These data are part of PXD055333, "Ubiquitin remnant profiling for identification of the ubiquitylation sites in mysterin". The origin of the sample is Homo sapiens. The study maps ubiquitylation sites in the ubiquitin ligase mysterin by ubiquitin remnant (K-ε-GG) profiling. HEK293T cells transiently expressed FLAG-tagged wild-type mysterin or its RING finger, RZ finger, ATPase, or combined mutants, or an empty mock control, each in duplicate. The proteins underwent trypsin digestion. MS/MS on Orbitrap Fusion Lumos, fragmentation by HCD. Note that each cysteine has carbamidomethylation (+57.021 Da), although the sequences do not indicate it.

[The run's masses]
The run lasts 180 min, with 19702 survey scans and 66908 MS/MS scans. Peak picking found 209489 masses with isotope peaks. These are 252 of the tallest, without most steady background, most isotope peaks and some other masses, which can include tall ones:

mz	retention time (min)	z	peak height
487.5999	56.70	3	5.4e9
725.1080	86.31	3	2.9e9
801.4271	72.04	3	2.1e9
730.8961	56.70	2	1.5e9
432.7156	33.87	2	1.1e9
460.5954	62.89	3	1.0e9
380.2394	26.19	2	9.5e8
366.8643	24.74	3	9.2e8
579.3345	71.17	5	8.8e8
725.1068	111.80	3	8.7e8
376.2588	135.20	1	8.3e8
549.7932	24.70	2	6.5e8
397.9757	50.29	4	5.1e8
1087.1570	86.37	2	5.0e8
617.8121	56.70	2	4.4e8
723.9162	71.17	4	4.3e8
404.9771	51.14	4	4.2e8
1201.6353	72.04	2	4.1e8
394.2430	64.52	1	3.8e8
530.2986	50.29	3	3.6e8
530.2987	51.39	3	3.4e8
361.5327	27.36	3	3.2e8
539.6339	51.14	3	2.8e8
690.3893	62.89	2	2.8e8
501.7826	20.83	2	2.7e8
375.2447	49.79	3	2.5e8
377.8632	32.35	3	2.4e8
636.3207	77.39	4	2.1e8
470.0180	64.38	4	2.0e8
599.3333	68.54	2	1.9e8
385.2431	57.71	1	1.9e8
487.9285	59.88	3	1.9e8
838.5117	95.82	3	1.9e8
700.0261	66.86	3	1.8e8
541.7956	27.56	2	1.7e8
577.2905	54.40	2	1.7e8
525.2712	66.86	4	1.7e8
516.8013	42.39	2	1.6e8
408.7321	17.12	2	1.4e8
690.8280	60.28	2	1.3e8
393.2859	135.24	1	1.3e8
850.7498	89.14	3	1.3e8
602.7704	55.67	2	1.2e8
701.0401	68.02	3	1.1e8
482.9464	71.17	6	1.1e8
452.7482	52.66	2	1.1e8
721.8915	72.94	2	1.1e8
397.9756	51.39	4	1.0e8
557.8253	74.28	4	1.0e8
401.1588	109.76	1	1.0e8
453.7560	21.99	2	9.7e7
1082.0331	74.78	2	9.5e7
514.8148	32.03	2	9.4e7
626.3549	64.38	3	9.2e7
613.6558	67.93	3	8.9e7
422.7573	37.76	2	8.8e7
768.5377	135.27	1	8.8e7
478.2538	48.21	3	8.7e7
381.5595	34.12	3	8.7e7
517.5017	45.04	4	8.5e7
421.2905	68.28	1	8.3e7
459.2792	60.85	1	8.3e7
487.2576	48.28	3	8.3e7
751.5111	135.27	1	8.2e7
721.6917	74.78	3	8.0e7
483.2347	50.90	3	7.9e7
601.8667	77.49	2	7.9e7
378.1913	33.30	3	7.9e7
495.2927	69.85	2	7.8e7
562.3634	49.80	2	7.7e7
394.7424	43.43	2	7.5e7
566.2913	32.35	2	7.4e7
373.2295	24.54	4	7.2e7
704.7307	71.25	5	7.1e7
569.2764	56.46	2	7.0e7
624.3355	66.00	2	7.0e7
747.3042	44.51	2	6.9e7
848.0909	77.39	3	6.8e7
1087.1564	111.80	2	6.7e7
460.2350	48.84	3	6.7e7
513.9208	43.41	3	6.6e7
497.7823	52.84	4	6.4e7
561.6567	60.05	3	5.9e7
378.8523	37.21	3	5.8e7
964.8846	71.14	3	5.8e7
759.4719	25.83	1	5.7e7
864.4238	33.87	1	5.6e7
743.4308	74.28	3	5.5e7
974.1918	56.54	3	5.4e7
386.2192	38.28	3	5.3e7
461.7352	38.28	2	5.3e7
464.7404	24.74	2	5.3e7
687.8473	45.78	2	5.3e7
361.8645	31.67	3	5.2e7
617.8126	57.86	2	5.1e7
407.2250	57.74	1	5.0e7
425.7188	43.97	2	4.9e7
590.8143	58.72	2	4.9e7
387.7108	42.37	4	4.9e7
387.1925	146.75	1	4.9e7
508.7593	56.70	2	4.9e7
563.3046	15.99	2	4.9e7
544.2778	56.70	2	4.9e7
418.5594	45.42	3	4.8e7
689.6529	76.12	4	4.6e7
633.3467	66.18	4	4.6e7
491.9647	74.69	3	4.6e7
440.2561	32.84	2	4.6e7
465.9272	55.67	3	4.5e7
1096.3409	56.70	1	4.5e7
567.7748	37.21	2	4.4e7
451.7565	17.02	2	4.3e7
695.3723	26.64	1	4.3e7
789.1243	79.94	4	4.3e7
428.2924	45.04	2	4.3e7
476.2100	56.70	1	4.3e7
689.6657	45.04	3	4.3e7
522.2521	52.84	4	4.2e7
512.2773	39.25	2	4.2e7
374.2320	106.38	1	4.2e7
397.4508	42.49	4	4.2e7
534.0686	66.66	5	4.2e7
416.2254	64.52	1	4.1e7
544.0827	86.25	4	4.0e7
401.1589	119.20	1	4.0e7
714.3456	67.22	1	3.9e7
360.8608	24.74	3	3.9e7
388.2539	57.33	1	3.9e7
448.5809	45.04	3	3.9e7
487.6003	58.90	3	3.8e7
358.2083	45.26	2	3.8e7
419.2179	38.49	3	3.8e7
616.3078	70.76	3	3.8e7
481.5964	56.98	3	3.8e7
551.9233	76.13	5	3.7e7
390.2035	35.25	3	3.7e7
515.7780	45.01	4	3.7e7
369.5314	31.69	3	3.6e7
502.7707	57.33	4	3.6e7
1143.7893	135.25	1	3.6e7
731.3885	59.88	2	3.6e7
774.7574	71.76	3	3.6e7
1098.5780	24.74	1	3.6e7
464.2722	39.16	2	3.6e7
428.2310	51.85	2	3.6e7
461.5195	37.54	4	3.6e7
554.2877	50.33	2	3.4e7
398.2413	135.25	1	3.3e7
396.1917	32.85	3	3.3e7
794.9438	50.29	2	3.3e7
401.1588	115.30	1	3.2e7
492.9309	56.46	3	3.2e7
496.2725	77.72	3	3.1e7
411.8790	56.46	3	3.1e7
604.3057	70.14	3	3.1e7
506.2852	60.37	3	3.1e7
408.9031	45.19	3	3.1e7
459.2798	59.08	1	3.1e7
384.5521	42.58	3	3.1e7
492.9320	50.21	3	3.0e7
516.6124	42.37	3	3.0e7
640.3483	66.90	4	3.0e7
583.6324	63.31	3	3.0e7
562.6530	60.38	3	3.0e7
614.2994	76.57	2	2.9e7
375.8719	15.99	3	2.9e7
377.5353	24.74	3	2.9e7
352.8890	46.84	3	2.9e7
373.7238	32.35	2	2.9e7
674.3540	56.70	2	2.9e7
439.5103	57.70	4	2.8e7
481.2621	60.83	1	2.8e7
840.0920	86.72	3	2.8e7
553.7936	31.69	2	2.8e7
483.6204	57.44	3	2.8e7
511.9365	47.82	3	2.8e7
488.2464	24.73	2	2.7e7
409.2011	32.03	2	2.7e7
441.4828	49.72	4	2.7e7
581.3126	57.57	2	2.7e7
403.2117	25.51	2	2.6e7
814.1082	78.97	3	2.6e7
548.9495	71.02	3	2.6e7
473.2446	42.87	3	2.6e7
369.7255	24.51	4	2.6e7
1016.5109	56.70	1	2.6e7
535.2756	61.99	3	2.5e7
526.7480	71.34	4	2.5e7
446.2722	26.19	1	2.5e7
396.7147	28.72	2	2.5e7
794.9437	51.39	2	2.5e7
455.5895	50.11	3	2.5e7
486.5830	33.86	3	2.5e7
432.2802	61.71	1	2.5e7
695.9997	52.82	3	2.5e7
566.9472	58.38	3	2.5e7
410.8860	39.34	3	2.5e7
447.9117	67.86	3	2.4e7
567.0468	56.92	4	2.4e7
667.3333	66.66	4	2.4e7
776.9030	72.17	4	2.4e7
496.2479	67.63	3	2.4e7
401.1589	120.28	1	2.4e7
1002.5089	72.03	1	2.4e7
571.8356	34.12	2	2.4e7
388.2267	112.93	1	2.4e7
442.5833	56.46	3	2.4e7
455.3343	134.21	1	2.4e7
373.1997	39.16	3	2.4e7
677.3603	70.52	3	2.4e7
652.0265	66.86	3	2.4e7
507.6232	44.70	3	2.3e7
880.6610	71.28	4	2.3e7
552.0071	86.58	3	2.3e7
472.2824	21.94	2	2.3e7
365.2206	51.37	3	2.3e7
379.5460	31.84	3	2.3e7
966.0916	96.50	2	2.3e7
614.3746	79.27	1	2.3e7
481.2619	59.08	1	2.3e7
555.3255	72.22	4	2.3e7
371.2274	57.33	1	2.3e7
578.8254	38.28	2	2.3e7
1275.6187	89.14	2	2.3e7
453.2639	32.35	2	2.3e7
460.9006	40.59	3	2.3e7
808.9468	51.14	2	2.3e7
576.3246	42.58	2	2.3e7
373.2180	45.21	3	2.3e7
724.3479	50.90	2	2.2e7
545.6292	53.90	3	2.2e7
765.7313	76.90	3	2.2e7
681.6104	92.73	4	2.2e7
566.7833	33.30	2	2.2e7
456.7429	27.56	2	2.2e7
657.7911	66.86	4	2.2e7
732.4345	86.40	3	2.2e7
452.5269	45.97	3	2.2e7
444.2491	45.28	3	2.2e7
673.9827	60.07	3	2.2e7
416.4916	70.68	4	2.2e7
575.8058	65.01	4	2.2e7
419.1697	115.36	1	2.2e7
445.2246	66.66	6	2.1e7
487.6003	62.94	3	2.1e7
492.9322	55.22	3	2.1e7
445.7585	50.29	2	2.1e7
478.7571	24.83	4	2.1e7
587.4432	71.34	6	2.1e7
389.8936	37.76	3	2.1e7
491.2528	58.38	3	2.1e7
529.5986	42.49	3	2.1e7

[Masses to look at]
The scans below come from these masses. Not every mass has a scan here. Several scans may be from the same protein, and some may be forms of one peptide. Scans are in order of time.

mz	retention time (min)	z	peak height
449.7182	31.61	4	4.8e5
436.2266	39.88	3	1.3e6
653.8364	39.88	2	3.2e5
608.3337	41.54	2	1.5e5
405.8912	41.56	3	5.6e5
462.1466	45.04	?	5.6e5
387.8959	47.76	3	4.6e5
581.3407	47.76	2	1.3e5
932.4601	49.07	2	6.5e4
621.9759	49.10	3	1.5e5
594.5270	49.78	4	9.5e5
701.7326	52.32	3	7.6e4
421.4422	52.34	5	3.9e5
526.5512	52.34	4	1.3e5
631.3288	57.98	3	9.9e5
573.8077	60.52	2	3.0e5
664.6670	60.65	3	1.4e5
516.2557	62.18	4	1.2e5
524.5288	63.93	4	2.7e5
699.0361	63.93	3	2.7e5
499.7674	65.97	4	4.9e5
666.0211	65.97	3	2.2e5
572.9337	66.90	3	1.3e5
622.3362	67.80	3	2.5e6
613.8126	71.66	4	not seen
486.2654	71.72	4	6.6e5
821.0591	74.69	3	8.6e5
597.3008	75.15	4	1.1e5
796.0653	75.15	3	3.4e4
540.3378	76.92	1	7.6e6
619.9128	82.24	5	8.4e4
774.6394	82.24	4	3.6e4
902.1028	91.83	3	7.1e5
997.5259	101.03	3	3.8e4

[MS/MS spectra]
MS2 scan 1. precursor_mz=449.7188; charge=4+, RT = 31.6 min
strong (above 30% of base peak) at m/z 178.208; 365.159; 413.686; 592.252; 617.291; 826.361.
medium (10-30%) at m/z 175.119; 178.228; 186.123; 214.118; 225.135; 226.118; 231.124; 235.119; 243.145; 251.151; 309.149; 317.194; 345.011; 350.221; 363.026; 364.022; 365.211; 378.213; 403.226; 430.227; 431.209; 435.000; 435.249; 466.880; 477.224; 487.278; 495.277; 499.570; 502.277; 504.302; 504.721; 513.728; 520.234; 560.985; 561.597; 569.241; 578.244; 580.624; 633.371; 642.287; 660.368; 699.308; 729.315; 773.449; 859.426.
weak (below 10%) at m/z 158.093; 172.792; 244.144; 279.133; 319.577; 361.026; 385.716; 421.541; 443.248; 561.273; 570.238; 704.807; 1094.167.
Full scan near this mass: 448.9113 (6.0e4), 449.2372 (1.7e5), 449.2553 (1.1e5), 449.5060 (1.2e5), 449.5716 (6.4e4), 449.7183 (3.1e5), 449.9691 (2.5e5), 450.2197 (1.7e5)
Likeliest peptide: GKVNK(+114.04)EEAPHDCAAR
Reliability: more likely than not, 75%
Other contenders: GK(+114.04)VNKEEAPHDCAAR, less likely, 25%
Annotation (top candidate): y1+ (175.12); y3+ (317.19); y4+ (477.22); y5+ (592.25); y6+ (729.32); y6++ (365.16); y7+ (826.36); y7++ (413.69); y9++ (513.73); y10++ (578.24); y11++ (699.31); b2+ (186.12); b6++ (385.72); y1-NH3+ (158.09); y9-H2O++ (504.72); y10-H2O++ (569.24)

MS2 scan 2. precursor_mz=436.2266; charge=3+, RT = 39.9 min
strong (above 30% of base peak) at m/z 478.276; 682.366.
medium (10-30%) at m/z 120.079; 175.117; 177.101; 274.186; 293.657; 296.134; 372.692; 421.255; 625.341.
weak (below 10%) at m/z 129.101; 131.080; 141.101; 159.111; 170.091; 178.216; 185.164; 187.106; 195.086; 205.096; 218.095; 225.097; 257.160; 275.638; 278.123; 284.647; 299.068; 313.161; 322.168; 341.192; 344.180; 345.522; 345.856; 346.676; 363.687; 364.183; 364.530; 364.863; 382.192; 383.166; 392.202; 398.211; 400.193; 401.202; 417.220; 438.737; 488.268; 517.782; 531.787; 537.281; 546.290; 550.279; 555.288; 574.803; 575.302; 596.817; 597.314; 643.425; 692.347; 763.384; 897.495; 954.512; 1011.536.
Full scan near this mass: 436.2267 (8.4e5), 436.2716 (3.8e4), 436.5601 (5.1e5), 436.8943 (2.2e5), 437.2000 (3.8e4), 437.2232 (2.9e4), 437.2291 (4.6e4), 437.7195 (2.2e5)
Likeliest peptide: TGHSK(+114.04)GFGFVR
Reliability: almost certain, 99%
Annotation: y1+ (175.12); y2+ (274.19); y3+ (421.26); y4+ (478.28); y5+ (625.34); y6+ (682.37); y8+ (1011.54); y9++ (574.80); b3+ (296.13); b4+ (383.17); y2-NH3+ (257.16); b3-H2O+ (278.12); a2+ (131.08); GF-CO internal (177.10); GH internal (195.09); GF internal (205.10); HS internal (225.10); immonium F (120.08); y9++ isotope (575.30)

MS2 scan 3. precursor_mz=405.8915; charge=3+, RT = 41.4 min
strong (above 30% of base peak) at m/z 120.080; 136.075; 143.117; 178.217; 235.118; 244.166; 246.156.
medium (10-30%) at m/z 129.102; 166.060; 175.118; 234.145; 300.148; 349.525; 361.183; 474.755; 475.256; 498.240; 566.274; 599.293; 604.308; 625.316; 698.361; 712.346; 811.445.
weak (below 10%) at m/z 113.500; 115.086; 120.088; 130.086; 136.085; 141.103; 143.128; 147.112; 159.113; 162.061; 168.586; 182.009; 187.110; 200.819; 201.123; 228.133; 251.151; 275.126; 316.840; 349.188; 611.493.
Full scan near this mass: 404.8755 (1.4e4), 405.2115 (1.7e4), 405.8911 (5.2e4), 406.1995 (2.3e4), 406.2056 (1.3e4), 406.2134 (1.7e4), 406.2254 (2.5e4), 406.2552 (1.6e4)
Likeliest peptide: GIPHLVTHDAR
Reliability: almost certain, 99%
Annotation: y1+ (175.12); y2+ (246.16); y3+ (361.18); y4+ (498.24); y5+ (599.29); y5++ (300.15); y6+ (698.36); y7+ (811.45); y8++ (474.76); y8+++ (316.84); y9+++ (349.19); a2+ (143.12); y8++ isotope (475.26)

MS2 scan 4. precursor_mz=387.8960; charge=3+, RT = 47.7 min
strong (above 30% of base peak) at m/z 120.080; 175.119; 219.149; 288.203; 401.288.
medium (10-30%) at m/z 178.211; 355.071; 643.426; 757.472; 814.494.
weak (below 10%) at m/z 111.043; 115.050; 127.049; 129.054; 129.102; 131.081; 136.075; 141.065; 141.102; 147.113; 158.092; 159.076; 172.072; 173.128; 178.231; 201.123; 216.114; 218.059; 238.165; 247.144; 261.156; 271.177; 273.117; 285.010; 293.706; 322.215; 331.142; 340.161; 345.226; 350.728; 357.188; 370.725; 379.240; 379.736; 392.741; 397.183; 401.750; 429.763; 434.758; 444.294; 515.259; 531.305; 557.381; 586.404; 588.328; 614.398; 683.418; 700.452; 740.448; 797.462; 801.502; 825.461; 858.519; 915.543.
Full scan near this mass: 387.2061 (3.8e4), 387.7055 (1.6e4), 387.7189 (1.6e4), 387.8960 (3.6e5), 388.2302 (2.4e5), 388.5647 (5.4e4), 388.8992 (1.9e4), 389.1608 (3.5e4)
Likeliest peptide: FVTGNK(+114.04)ILR
Reliability: almost certain, 99%
Annotation: y1+ (175.12); y2+ (288.20); y3+ (401.29); y4+ (643.43); y4++ (322.22); y5+ (757.47); y5++ (379.24); y6+ (814.49); y7+ (915.54); b2+ (247.14); y1-NH3+ (158.09); y2-NH3+ (271.18); y5-NH3+ (740.45); y5-NH3++ (370.73); y6-NH3+ (797.46); a2+ (219.15); TG-CO internal (131.08); TG-H2O internal (141.07); TG internal (159.08); GN internal (172.07); VT-CO internal (173.13); VT internal (201.12); TGN internal (273.12); NK(+114.04) internal (357.19); TGNK(+114.04) internal (515.26); immonium F (120.08)

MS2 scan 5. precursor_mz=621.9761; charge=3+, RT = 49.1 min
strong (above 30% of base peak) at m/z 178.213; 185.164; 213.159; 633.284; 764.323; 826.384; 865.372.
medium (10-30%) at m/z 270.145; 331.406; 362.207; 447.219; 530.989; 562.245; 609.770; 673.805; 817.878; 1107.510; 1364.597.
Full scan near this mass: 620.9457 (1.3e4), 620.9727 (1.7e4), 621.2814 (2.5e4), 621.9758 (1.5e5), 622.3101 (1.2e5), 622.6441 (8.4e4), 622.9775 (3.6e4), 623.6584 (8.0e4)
Likeliest peptide: VISSIEQK(+114.04)TMADGNEK
Reliability: almost certain, 99%
Annotation: y4+ (447.22); y5+ (562.25); y6+ (633.28); y7+ (764.32); y8+ (865.37); y9+ (1107.51); y11+ (1364.60); y14++ (826.38); b2+ (213.16); y10-NH3++ (609.77); y11-H2O++ (673.81); a2+ (185.16)

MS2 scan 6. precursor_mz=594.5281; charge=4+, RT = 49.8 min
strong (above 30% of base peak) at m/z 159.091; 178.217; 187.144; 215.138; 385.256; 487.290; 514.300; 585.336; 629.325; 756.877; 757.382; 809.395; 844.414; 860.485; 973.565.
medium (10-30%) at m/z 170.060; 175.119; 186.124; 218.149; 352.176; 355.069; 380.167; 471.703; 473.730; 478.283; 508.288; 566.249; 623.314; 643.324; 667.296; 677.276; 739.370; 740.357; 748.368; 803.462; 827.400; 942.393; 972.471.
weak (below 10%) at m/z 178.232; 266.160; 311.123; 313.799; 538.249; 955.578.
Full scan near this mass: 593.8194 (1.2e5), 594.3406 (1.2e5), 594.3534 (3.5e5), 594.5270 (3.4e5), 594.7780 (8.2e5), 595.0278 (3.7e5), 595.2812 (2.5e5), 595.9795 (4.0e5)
Likeliest peptide: WCDCKLPNSK(+114.04)QSQDEPLR
Reliability: more likely than not, 80%
Other contenders: WCDCK(+114.04)LPNSKQSQDEPLR, less likely, 10%
Annotation (top candidate): y1+ (175.12); y3+ (385.26); y4+ (514.30); y5+ (629.33); y6+ (757.38); y7+ (844.41); y8+ (972.47); y12++ (756.88); y6-H2O+ (739.37); y6-NH3+ (740.36); y7-NH3+ (827.40); y12-NH3++ (748.37); b7-H2O+ (942.39); b7-H2O++ (471.70); immonium W (159.09)

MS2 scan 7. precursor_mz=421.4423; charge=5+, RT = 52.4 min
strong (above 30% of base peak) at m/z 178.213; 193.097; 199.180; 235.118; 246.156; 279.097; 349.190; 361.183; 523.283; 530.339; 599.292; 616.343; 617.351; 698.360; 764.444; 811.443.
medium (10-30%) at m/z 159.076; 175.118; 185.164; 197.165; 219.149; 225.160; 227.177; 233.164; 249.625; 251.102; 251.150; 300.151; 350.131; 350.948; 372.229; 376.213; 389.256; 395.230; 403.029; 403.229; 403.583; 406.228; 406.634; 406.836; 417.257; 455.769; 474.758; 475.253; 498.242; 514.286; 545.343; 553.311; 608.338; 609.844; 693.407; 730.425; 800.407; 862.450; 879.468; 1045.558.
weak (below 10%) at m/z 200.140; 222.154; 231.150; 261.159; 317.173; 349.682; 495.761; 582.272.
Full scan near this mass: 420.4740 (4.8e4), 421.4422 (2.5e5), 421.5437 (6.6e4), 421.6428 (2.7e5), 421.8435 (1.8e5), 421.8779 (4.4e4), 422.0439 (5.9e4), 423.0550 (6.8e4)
Relative to scan 3, this peptide measures about 887.52 Da heavier. The peaks in common include scan 3's y3+, y4+, y5+, y5++, y6+, y7+, y8++ and y9+++.
Likeliest peptide: KIFVGTK(+114.04)GIPHLVTHDAR
Reliability: almost certain, 98%
Annotation: y1+ (175.12); y2+ (246.16); y3+ (361.18); y4+ (498.24); y4++ (249.63); y5+ (599.29); y5++ (300.15); y6+ (698.36); y6++ (349.68); y7+ (811.44); y7++ (406.23); y8++ (474.76); y9+ (1045.56); y9++ (523.28); y9+++ (349.19); y11++ (608.34); b3+ (389.26); b5+ (545.34); y5-NH3+ (582.27); b2-NH3+ (225.16); b3-NH3+ (372.23); GT internal (159.08); IF-CO internal (233.16); PH internal (235.12); HL internal (251.15); IF internal (261.16)

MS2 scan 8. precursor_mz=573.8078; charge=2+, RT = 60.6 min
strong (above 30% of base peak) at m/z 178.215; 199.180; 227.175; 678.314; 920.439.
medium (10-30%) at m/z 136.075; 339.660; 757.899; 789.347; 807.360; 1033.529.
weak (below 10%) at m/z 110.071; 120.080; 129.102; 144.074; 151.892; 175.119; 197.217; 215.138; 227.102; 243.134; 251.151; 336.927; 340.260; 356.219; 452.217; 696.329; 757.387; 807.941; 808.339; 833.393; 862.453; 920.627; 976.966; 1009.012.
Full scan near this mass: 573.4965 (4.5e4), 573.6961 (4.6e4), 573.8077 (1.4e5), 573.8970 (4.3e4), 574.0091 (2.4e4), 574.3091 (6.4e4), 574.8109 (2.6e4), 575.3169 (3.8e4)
Likeliest peptide: unidentified

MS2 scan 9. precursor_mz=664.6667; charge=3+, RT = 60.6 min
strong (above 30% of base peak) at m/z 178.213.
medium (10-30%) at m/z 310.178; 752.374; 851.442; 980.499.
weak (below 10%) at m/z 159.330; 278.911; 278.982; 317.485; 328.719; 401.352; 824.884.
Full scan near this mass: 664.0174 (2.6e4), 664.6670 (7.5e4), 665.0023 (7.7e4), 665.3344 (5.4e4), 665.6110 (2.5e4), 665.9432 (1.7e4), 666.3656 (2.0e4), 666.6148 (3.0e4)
Likeliest peptide: KTYFTEK(+114.04)EVQQWYK
Reliability: more likely than not, 65%
Other contenders: K(+114.04)TYFTEKEVQQWYK, less likely, 25%
Annotation (top candidate): y2+ (310.18); y5+ (752.37); y6+ (851.44); y7+ (980.50)

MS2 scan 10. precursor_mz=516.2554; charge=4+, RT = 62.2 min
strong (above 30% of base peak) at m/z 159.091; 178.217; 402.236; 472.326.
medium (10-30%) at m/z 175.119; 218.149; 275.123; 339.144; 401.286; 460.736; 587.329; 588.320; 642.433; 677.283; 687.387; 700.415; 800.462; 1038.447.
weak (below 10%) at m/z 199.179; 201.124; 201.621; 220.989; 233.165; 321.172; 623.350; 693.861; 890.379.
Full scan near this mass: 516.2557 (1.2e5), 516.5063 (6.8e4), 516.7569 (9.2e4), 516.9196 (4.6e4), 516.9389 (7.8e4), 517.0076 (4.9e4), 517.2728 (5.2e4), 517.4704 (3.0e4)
Likeliest peptide: HHLCEPDMK(+114.04)LVWPSAK
Reliability: almost certain, 99%
Annotation: y2+ (218.15); y4+ (402.24); y4++ (201.62); y5+ (588.32); y6+ (687.39); y7+ (800.46); y9++ (587.33); b2+ (275.12); b5+ (677.28); b5++ (339.14); y2-NH3+ (201.12); immonium W (159.09)

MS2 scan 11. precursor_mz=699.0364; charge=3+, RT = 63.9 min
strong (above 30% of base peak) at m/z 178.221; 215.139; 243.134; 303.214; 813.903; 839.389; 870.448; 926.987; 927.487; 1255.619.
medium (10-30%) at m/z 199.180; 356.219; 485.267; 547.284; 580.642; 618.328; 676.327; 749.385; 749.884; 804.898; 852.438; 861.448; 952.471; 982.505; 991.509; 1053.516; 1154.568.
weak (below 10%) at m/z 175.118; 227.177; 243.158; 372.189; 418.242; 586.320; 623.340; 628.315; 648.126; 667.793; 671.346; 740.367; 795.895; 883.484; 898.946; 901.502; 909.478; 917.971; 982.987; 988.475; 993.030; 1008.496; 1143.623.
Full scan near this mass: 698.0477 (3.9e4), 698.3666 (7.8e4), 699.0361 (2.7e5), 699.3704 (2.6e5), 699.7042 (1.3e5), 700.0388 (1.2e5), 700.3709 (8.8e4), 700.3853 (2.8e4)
Likeliest peptide: IEILEK(+114.04)TTTIYEEDKR
Reliability: almost certain, 99%
Annotation: y1+ (175.12); y2+ (303.21); y3+ (418.24); y4+ (547.28); y5+ (676.33); y6+ (839.39); y7+ (952.47); y8+ (1053.52); y9+ (1154.57); y10+ (1255.62); y10++ (628.32); y11++ (749.39); y12++ (813.90); y13++ (870.45); y14++ (926.99); y14+++ (618.33); y15++ (991.51); b2+ (243.13); b3+ (356.22); b9+ (1143.62); y12-H2O++ (804.90); y13-H2O++ (861.45); y15-H2O++ (982.51); y15-NH3++ (982.99); a2+ (215.14); IL-CO internal (199.18); IL internal (227.18); EK(+114.04) internal (372.19); LEK(+114.04)T internal (586.32); y11++ isotope (749.88); y14++ isotope (927.49)

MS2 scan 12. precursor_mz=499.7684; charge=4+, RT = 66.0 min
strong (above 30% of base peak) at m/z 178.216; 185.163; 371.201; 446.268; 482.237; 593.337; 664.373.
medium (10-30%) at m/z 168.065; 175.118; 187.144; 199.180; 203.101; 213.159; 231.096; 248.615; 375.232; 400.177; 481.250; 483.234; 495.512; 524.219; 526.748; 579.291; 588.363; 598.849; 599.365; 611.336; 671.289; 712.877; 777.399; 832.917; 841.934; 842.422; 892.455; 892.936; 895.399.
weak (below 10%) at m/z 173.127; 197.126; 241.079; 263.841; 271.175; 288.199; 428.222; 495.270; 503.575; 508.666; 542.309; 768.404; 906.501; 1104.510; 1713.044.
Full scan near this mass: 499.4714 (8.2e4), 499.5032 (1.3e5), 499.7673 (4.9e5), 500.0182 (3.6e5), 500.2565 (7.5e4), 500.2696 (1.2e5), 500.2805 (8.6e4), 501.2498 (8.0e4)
Likeliest peptide: VITEEEKNFK(+114.04)AFASLR
Reliability: highly likely, 85%
Other contenders: VITEEEK(+114.04)NFKAFASLR, less likely, 10%
Annotation (top candidate): y1+ (175.12); y2+ (288.20); y3+ (375.23); y4+ (446.27); y5+ (593.34); y6+ (664.37); y7+ (906.50); y11++ (712.88); y12++ (777.40); y13++ (841.93); y14++ (892.46); b2+ (213.16); y2-NH3+ (271.18); y12-H2O++ (768.40); y13-H2O++ (832.92); a2+ (185.16); p-H2O++++ (495.27); p-NH3++++ (495.51)

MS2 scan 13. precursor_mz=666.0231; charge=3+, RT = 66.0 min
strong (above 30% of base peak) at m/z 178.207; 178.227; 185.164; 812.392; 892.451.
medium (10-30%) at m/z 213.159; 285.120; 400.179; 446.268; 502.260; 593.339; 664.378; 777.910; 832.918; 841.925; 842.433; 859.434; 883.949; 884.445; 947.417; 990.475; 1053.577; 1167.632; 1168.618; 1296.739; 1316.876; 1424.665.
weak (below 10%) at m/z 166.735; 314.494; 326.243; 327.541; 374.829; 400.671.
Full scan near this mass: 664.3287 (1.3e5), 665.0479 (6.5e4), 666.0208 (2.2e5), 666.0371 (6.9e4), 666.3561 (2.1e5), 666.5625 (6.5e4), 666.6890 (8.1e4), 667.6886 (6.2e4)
Same neutral mass as scan 12, in a different charge state and at about the same time. Shared peaks include that scan's b2+, y4+, y5+, y6+, y13++ and y14++.
Likeliest peptide: VITEEEKNFK(+114.04)AFASLR
Reliability: more likely than not, 80%
Other contenders: VITEEEK(+114.04)NFKAFASLR, less likely, 10%
Annotation (top candidate): y4+ (446.27); y5+ (593.34); y6+ (664.38); y8+ (1053.58); y9+ (1167.63); y13++ (841.93); y14++ (892.45); b2+ (213.16); y13-H2O++ (832.92); y14-NH3++ (883.95); b7-NH3+ (812.39); a2+ (185.16); y13++ isotope (842.43); y14-NH3++ isotope (884.45)

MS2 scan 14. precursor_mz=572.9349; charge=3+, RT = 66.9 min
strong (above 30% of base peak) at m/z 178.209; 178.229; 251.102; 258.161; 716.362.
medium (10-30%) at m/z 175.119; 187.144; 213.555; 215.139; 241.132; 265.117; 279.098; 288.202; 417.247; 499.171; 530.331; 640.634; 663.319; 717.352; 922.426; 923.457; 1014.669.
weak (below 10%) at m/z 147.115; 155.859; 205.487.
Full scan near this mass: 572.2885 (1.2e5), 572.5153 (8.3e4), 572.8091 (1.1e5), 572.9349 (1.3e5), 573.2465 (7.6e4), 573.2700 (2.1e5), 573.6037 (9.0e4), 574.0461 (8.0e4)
Likeliest peptide: DYICK(+114.04)DDYIELR
Reliability: almost certain, 99%
Annotation: y1+ (175.12); y2+ (288.20); y3+ (417.25); y4+ (530.33); y7+ (923.46); y9++ (663.32); b2+ (279.10); a2+ (251.10)

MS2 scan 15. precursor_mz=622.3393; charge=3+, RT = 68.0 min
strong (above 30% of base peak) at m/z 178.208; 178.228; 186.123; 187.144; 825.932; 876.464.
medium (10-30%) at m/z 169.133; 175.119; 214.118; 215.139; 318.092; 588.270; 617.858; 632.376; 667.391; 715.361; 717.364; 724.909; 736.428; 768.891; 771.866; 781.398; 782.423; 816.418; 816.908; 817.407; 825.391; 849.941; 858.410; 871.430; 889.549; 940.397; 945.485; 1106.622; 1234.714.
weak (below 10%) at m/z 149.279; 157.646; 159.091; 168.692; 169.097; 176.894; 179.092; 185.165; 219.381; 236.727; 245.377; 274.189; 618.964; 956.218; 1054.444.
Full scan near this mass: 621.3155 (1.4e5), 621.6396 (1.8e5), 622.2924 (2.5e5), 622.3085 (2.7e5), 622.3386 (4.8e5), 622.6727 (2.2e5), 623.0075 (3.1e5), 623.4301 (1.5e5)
Likeliest peptide: LTSDDVKEQIYKLAK(+114.04)
Reliability: highly likely, 95%
Other contenders: LTSDDVKEQIYK(+114.04)LAK, less likely, 5%
Annotation (top candidate): y5+ (736.43); y8+ (1106.62); y9+ (1234.71); y9++ (617.86); y10++ (667.39); y11++ (724.91); y12++ (782.42); y13++ (825.93); y14++ (876.46); b2+ (215.14); a2+ (187.14); SDD internal (318.09)

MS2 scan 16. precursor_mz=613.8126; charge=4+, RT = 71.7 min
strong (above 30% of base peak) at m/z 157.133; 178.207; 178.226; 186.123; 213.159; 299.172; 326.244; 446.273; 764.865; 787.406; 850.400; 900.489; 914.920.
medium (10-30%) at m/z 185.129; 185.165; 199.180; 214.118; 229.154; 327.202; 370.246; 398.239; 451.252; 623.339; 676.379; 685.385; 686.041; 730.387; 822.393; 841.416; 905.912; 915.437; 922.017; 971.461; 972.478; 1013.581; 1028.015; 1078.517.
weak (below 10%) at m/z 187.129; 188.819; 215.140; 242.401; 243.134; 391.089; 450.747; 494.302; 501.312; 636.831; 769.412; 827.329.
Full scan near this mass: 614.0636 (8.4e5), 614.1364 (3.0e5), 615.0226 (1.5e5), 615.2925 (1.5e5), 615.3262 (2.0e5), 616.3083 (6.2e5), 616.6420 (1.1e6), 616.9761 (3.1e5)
Likeliest peptide: AINVLLEGNPDTHSWEMVGK(+114.04)K
Reliability: more likely than not, 65%
Other contenders: AINVLLEGNPDTHSWEMVGKK(+114.04), less likely, 35%
Annotation (top candidate): y3+ (446.27); y5+ (676.38); y12++ (764.87); y14++ (850.40); y15++ (914.92); y16++ (971.46); b2+ (185.13); b3+ (299.17); b4+ (398.24); y6-H2O+ (787.41); y15-H2O++ (905.91); b5-NH3+ (494.30); a2+ (157.13); a4+ (370.25); VL-CO internal (185.17); NV-CO internal (186.12); VL internal (213.16); NV internal (214.12); LE-CO internal (215.14); LE internal (243.13); VLL internal (326.24); INV internal (327.20)

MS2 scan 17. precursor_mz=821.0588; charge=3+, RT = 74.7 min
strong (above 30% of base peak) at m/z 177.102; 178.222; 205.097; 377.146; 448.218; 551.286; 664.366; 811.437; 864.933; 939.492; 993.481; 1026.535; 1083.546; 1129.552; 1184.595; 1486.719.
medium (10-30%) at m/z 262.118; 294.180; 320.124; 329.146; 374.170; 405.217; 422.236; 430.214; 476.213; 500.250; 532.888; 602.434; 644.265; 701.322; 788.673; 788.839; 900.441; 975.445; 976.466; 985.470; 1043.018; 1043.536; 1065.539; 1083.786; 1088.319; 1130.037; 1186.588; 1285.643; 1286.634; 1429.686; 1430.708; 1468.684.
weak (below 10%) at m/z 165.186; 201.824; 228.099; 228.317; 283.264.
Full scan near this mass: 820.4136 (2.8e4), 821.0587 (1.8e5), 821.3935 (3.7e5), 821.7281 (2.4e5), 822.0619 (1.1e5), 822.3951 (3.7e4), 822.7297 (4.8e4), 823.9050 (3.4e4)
Likeliest peptide: GFGDVGEAK(+114.04)GGSTTGSQFLEQFK
Reliability: almost certain, 99%
Annotation: y2+ (294.18); y3+ (422.24); y4+ (551.29); y5+ (664.37); y6+ (811.44); y7+ (939.49); y8+ (1026.54); y9+ (1083.55); y10+ (1184.60); y11+ (1285.64); y13+ (1429.69); y14+ (1486.72); y15++ (864.93); y16++ (900.44); y18++ (993.48); y19++ (1043.02); b2+ (205.10); b3+ (262.12); b4+ (377.15); b5+ (476.21); b9+ (975.45); y3-NH3+ (405.22); y9-H2O+ (1065.54); b7-H2O+ (644.27); a2+ (177.10); a5+ (448.22); FGD internal (320.12); GDVG internal (329.15); GEAK(+114.04) internal (500.25)

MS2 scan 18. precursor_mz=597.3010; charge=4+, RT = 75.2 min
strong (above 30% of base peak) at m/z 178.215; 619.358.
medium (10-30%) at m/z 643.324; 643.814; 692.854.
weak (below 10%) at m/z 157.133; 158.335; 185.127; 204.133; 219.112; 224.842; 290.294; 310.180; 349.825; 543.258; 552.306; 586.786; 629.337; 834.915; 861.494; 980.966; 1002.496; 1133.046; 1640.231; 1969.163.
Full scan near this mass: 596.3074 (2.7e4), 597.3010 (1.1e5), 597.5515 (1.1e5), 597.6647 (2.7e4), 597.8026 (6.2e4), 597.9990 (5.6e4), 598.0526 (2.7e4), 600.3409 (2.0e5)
Likeliest peptide: ALLQEFDNAVLSK(+114.04)ENHMQGK
Reliability: highly likely, 85%
Other contenders: anything else, less likely, 15%
Annotation: y2+ (204.13); y8++ (543.26); y9++ (586.79); y10++ (643.32); y11++ (692.85); y16++ (980.97); b2+ (185.13); b9+ (1002.50); a2+ (157.13)

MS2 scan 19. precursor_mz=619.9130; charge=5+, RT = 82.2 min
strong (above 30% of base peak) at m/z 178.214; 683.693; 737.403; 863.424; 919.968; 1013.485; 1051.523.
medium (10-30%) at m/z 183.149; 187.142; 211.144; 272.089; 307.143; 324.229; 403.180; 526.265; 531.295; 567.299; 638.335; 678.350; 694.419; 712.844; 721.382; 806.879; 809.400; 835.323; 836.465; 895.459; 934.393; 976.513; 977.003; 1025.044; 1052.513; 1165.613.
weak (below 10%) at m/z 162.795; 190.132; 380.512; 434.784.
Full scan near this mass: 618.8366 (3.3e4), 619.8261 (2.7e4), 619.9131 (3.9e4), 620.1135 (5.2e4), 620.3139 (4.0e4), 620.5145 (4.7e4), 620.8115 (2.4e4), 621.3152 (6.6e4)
Likeliest peptide: ACDSVTSNVLPLLLEQFHK(+114.04)HSQSSQR
Reliability: highly likely, 90%
Annotation: y12++ (806.88); y13++ (863.42); y14++ (919.97); y15++ (976.51); y16++ (1025.04); y16+++ (683.69); y17+++ (721.38); b8+ (835.32); b9+ (934.39); LPL internal (324.23); DSVT internal (403.18)

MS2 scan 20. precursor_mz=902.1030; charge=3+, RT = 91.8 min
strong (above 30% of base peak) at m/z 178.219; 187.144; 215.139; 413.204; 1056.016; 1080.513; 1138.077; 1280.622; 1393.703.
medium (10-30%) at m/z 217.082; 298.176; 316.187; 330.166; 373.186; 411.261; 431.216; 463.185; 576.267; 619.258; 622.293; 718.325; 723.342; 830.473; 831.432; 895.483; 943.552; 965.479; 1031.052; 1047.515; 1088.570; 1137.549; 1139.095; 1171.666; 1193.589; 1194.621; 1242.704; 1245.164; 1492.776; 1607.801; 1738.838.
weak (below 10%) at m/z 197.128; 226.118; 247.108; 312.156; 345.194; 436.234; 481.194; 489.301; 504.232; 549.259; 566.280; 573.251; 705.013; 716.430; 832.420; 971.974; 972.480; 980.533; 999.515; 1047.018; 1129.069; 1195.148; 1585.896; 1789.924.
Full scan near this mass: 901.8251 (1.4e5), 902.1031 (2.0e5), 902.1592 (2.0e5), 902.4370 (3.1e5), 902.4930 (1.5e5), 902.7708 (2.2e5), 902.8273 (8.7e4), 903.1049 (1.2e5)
Likeliest peptide: TDITYPAGFMDVISIDK(+114.04)TGENFR
Reliability: almost certain, 99%
Annotation: y3+ (436.23); y5+ (622.29); y6+ (723.34); y7+ (965.48); y8+ (1080.51); y9+ (1193.59); y10+ (1280.62); y11+ (1393.70); y12+ (1492.78); y13+ (1607.80); y14+ (1738.84); y16++ (971.97); y18++ (1056.02); y19++ (1137.55); b2+ (217.08); b3+ (330.17); b4+ (431.22); y18-H2O++ (1047.02); b3-H2O+ (312.16); b4-H2O+ (413.20); b5-H2O+ (576.27); IT-CO internal (187.14); IT-H2O internal (197.13); IT internal (215.14); PAG internal (226.12); PAGF internal (373.19); PAGFMD internal (619.26); y16++ isotope (972.48); y18-H2O++ isotope (1047.52)

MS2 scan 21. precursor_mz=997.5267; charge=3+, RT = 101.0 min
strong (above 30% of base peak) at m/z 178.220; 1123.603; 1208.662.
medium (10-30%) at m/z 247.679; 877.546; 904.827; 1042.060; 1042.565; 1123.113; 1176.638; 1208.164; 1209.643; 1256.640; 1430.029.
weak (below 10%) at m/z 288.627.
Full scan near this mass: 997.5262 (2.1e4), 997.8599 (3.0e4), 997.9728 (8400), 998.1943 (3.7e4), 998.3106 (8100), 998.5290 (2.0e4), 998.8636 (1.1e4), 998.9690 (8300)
Likeliest peptide: NNSFITHSLK(+114.04)FLSPREPFYVKHSK
Reliability: about even, 45%
Other contenders: NNSFITHSLKFLSPREPFYVK(+114.04)HSK, less likely, 15%; anything else, about even, 40%
Annotation (top candidate): y19++ (1208.16); b10+ (1256.64); b17++ (1042.06); b17++ isotope (1042.57); y19++ isotope (1208.66)

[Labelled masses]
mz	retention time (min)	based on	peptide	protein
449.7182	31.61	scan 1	GKVNK(+114.04)EEAPHDCAAR (site uncertain)	DCP2
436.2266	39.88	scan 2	TGHSK(+114.04)GFGFVR	TARDBP
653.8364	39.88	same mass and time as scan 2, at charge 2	TGHSK(+114.04)GFGFVR	TARDBP
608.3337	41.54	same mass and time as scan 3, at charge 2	GIPHLVTHDAR	RPS4X (or a close relative)
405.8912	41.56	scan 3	GIPHLVTHDAR	RPS4X (or a close relative)
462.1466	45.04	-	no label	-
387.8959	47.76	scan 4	FVTGNK(+114.04)ILR	RPS13
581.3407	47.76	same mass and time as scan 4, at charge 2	FVTGNK(+114.04)ILR	RPS13
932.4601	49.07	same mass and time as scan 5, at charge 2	VISSIEQK(+114.04)TMADGNEK	YWHAH
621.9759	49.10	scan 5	VISSIEQK(+114.04)TMADGNEK	YWHAH
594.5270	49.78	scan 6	WCDCKLPNSK(+114.04)QSQDEPLR (site uncertain)	TARDBP
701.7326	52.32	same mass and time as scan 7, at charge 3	KIFVGTK(+114.04)GIPHLVTHDAR	RPS4X
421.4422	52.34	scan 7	KIFVGTK(+114.04)GIPHLVTHDAR	RPS4X
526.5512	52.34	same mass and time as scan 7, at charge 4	KIFVGTK(+114.04)GIPHLVTHDAR	RPS4X
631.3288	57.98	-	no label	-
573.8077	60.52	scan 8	no label	-
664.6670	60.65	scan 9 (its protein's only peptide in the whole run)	KTYFTEK(+114.04)EVQQWYK (site uncertain)	NCS1 (rests on one peptide)
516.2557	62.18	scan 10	HHLCEPDMK(+114.04)LVWPSAK	MMS19
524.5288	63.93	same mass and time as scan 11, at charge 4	IEILEK(+114.04)TTTIYEEDKR	KIF23
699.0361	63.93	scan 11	IEILEK(+114.04)TTTIYEEDKR	KIF23
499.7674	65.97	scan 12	VITEEEKNFK(+114.04)AFASLR (site uncertain)	RPL13
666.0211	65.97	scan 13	VITEEEKNFK(+114.04)AFASLR (site uncertain)	RPL13
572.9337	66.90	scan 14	DYICK(+114.04)DDYIELR	DCP2
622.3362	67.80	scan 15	LTSDDVKEQIYKLAK(+114.04) (site uncertain)	RPS13
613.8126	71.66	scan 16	AINVLLEGNPDTHSWEMVGK(+114.04)K (site uncertain)	UBAP2L
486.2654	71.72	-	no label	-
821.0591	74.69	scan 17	GFGDVGEAK(+114.04)GGSTTGSQFLEQFK	UBAP2L
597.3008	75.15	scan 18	ALLQEFDNAVLSK(+114.04)ENHMQGK	KIF23
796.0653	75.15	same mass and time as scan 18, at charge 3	ALLQEFDNAVLSK(+114.04)ENHMQGK	KIF23
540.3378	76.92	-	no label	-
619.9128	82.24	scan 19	ACDSVTSNVLPLLLEQFHK(+114.04)HSQSSQR	MMS19
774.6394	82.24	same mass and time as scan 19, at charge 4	ACDSVTSNVLPLLLEQFHK(+114.04)HSQSSQR	MMS19
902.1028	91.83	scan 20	TDITYPAGFMDVISIDK(+114.04)TGENFR	RPS4X
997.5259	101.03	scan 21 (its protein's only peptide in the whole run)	NNSFITHSLK(+114.04)FLSPREPFYVKHSK (only a guess)	CEP192, if the peptide is right (rests on one peptide)

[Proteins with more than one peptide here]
- Scans 1 and 14: 2 peptides of m7GpppN-mRNA hydrolase (DCP2, Q8IU60). These scans cover residues 129-143 and 155-166 of its 420 residues.
- Scans 2 and 6: 2 peptides of TAR DNA-binding protein 43 (TARDBP, Q13148). These scans cover residues 141-151 and 172-189 of its 414 residues.
- Scans 3, 7 and 20: 3 peptides of Small ribosomal subunit protein eS4, X isoform (RPS4X, P62701). These scans cover residues 78-100 and 128-145 of its 263 residues. 1 of the peptides could also come from a close relative.
- Scans 4 and 15: 2 peptides of Small ribosomal subunit protein uS15 (RPS13, P62277). These scans cover residues 28-42 and 65-73 of its 151 residues.
- Scans 10 and 19: 2 peptides of MMS19 nucleotide excision repair protein homolog (MMS19, Q96T76). These scans cover residues 358-373 and 385-410 of its 1030 residues.
- Scans 11 and 18: 2 peptides of Kinesin-like protein KIF23 (KIF23, Q02241). These scans cover residues 524-543 and 572-587 of its 960 residues.
- Scans 16 and 17: 2 peptides of Ubiquitin-associated protein 2-like (UBAP2L, Q14157). These scans cover residues 82-102 and 345-367 of its 1087 residues.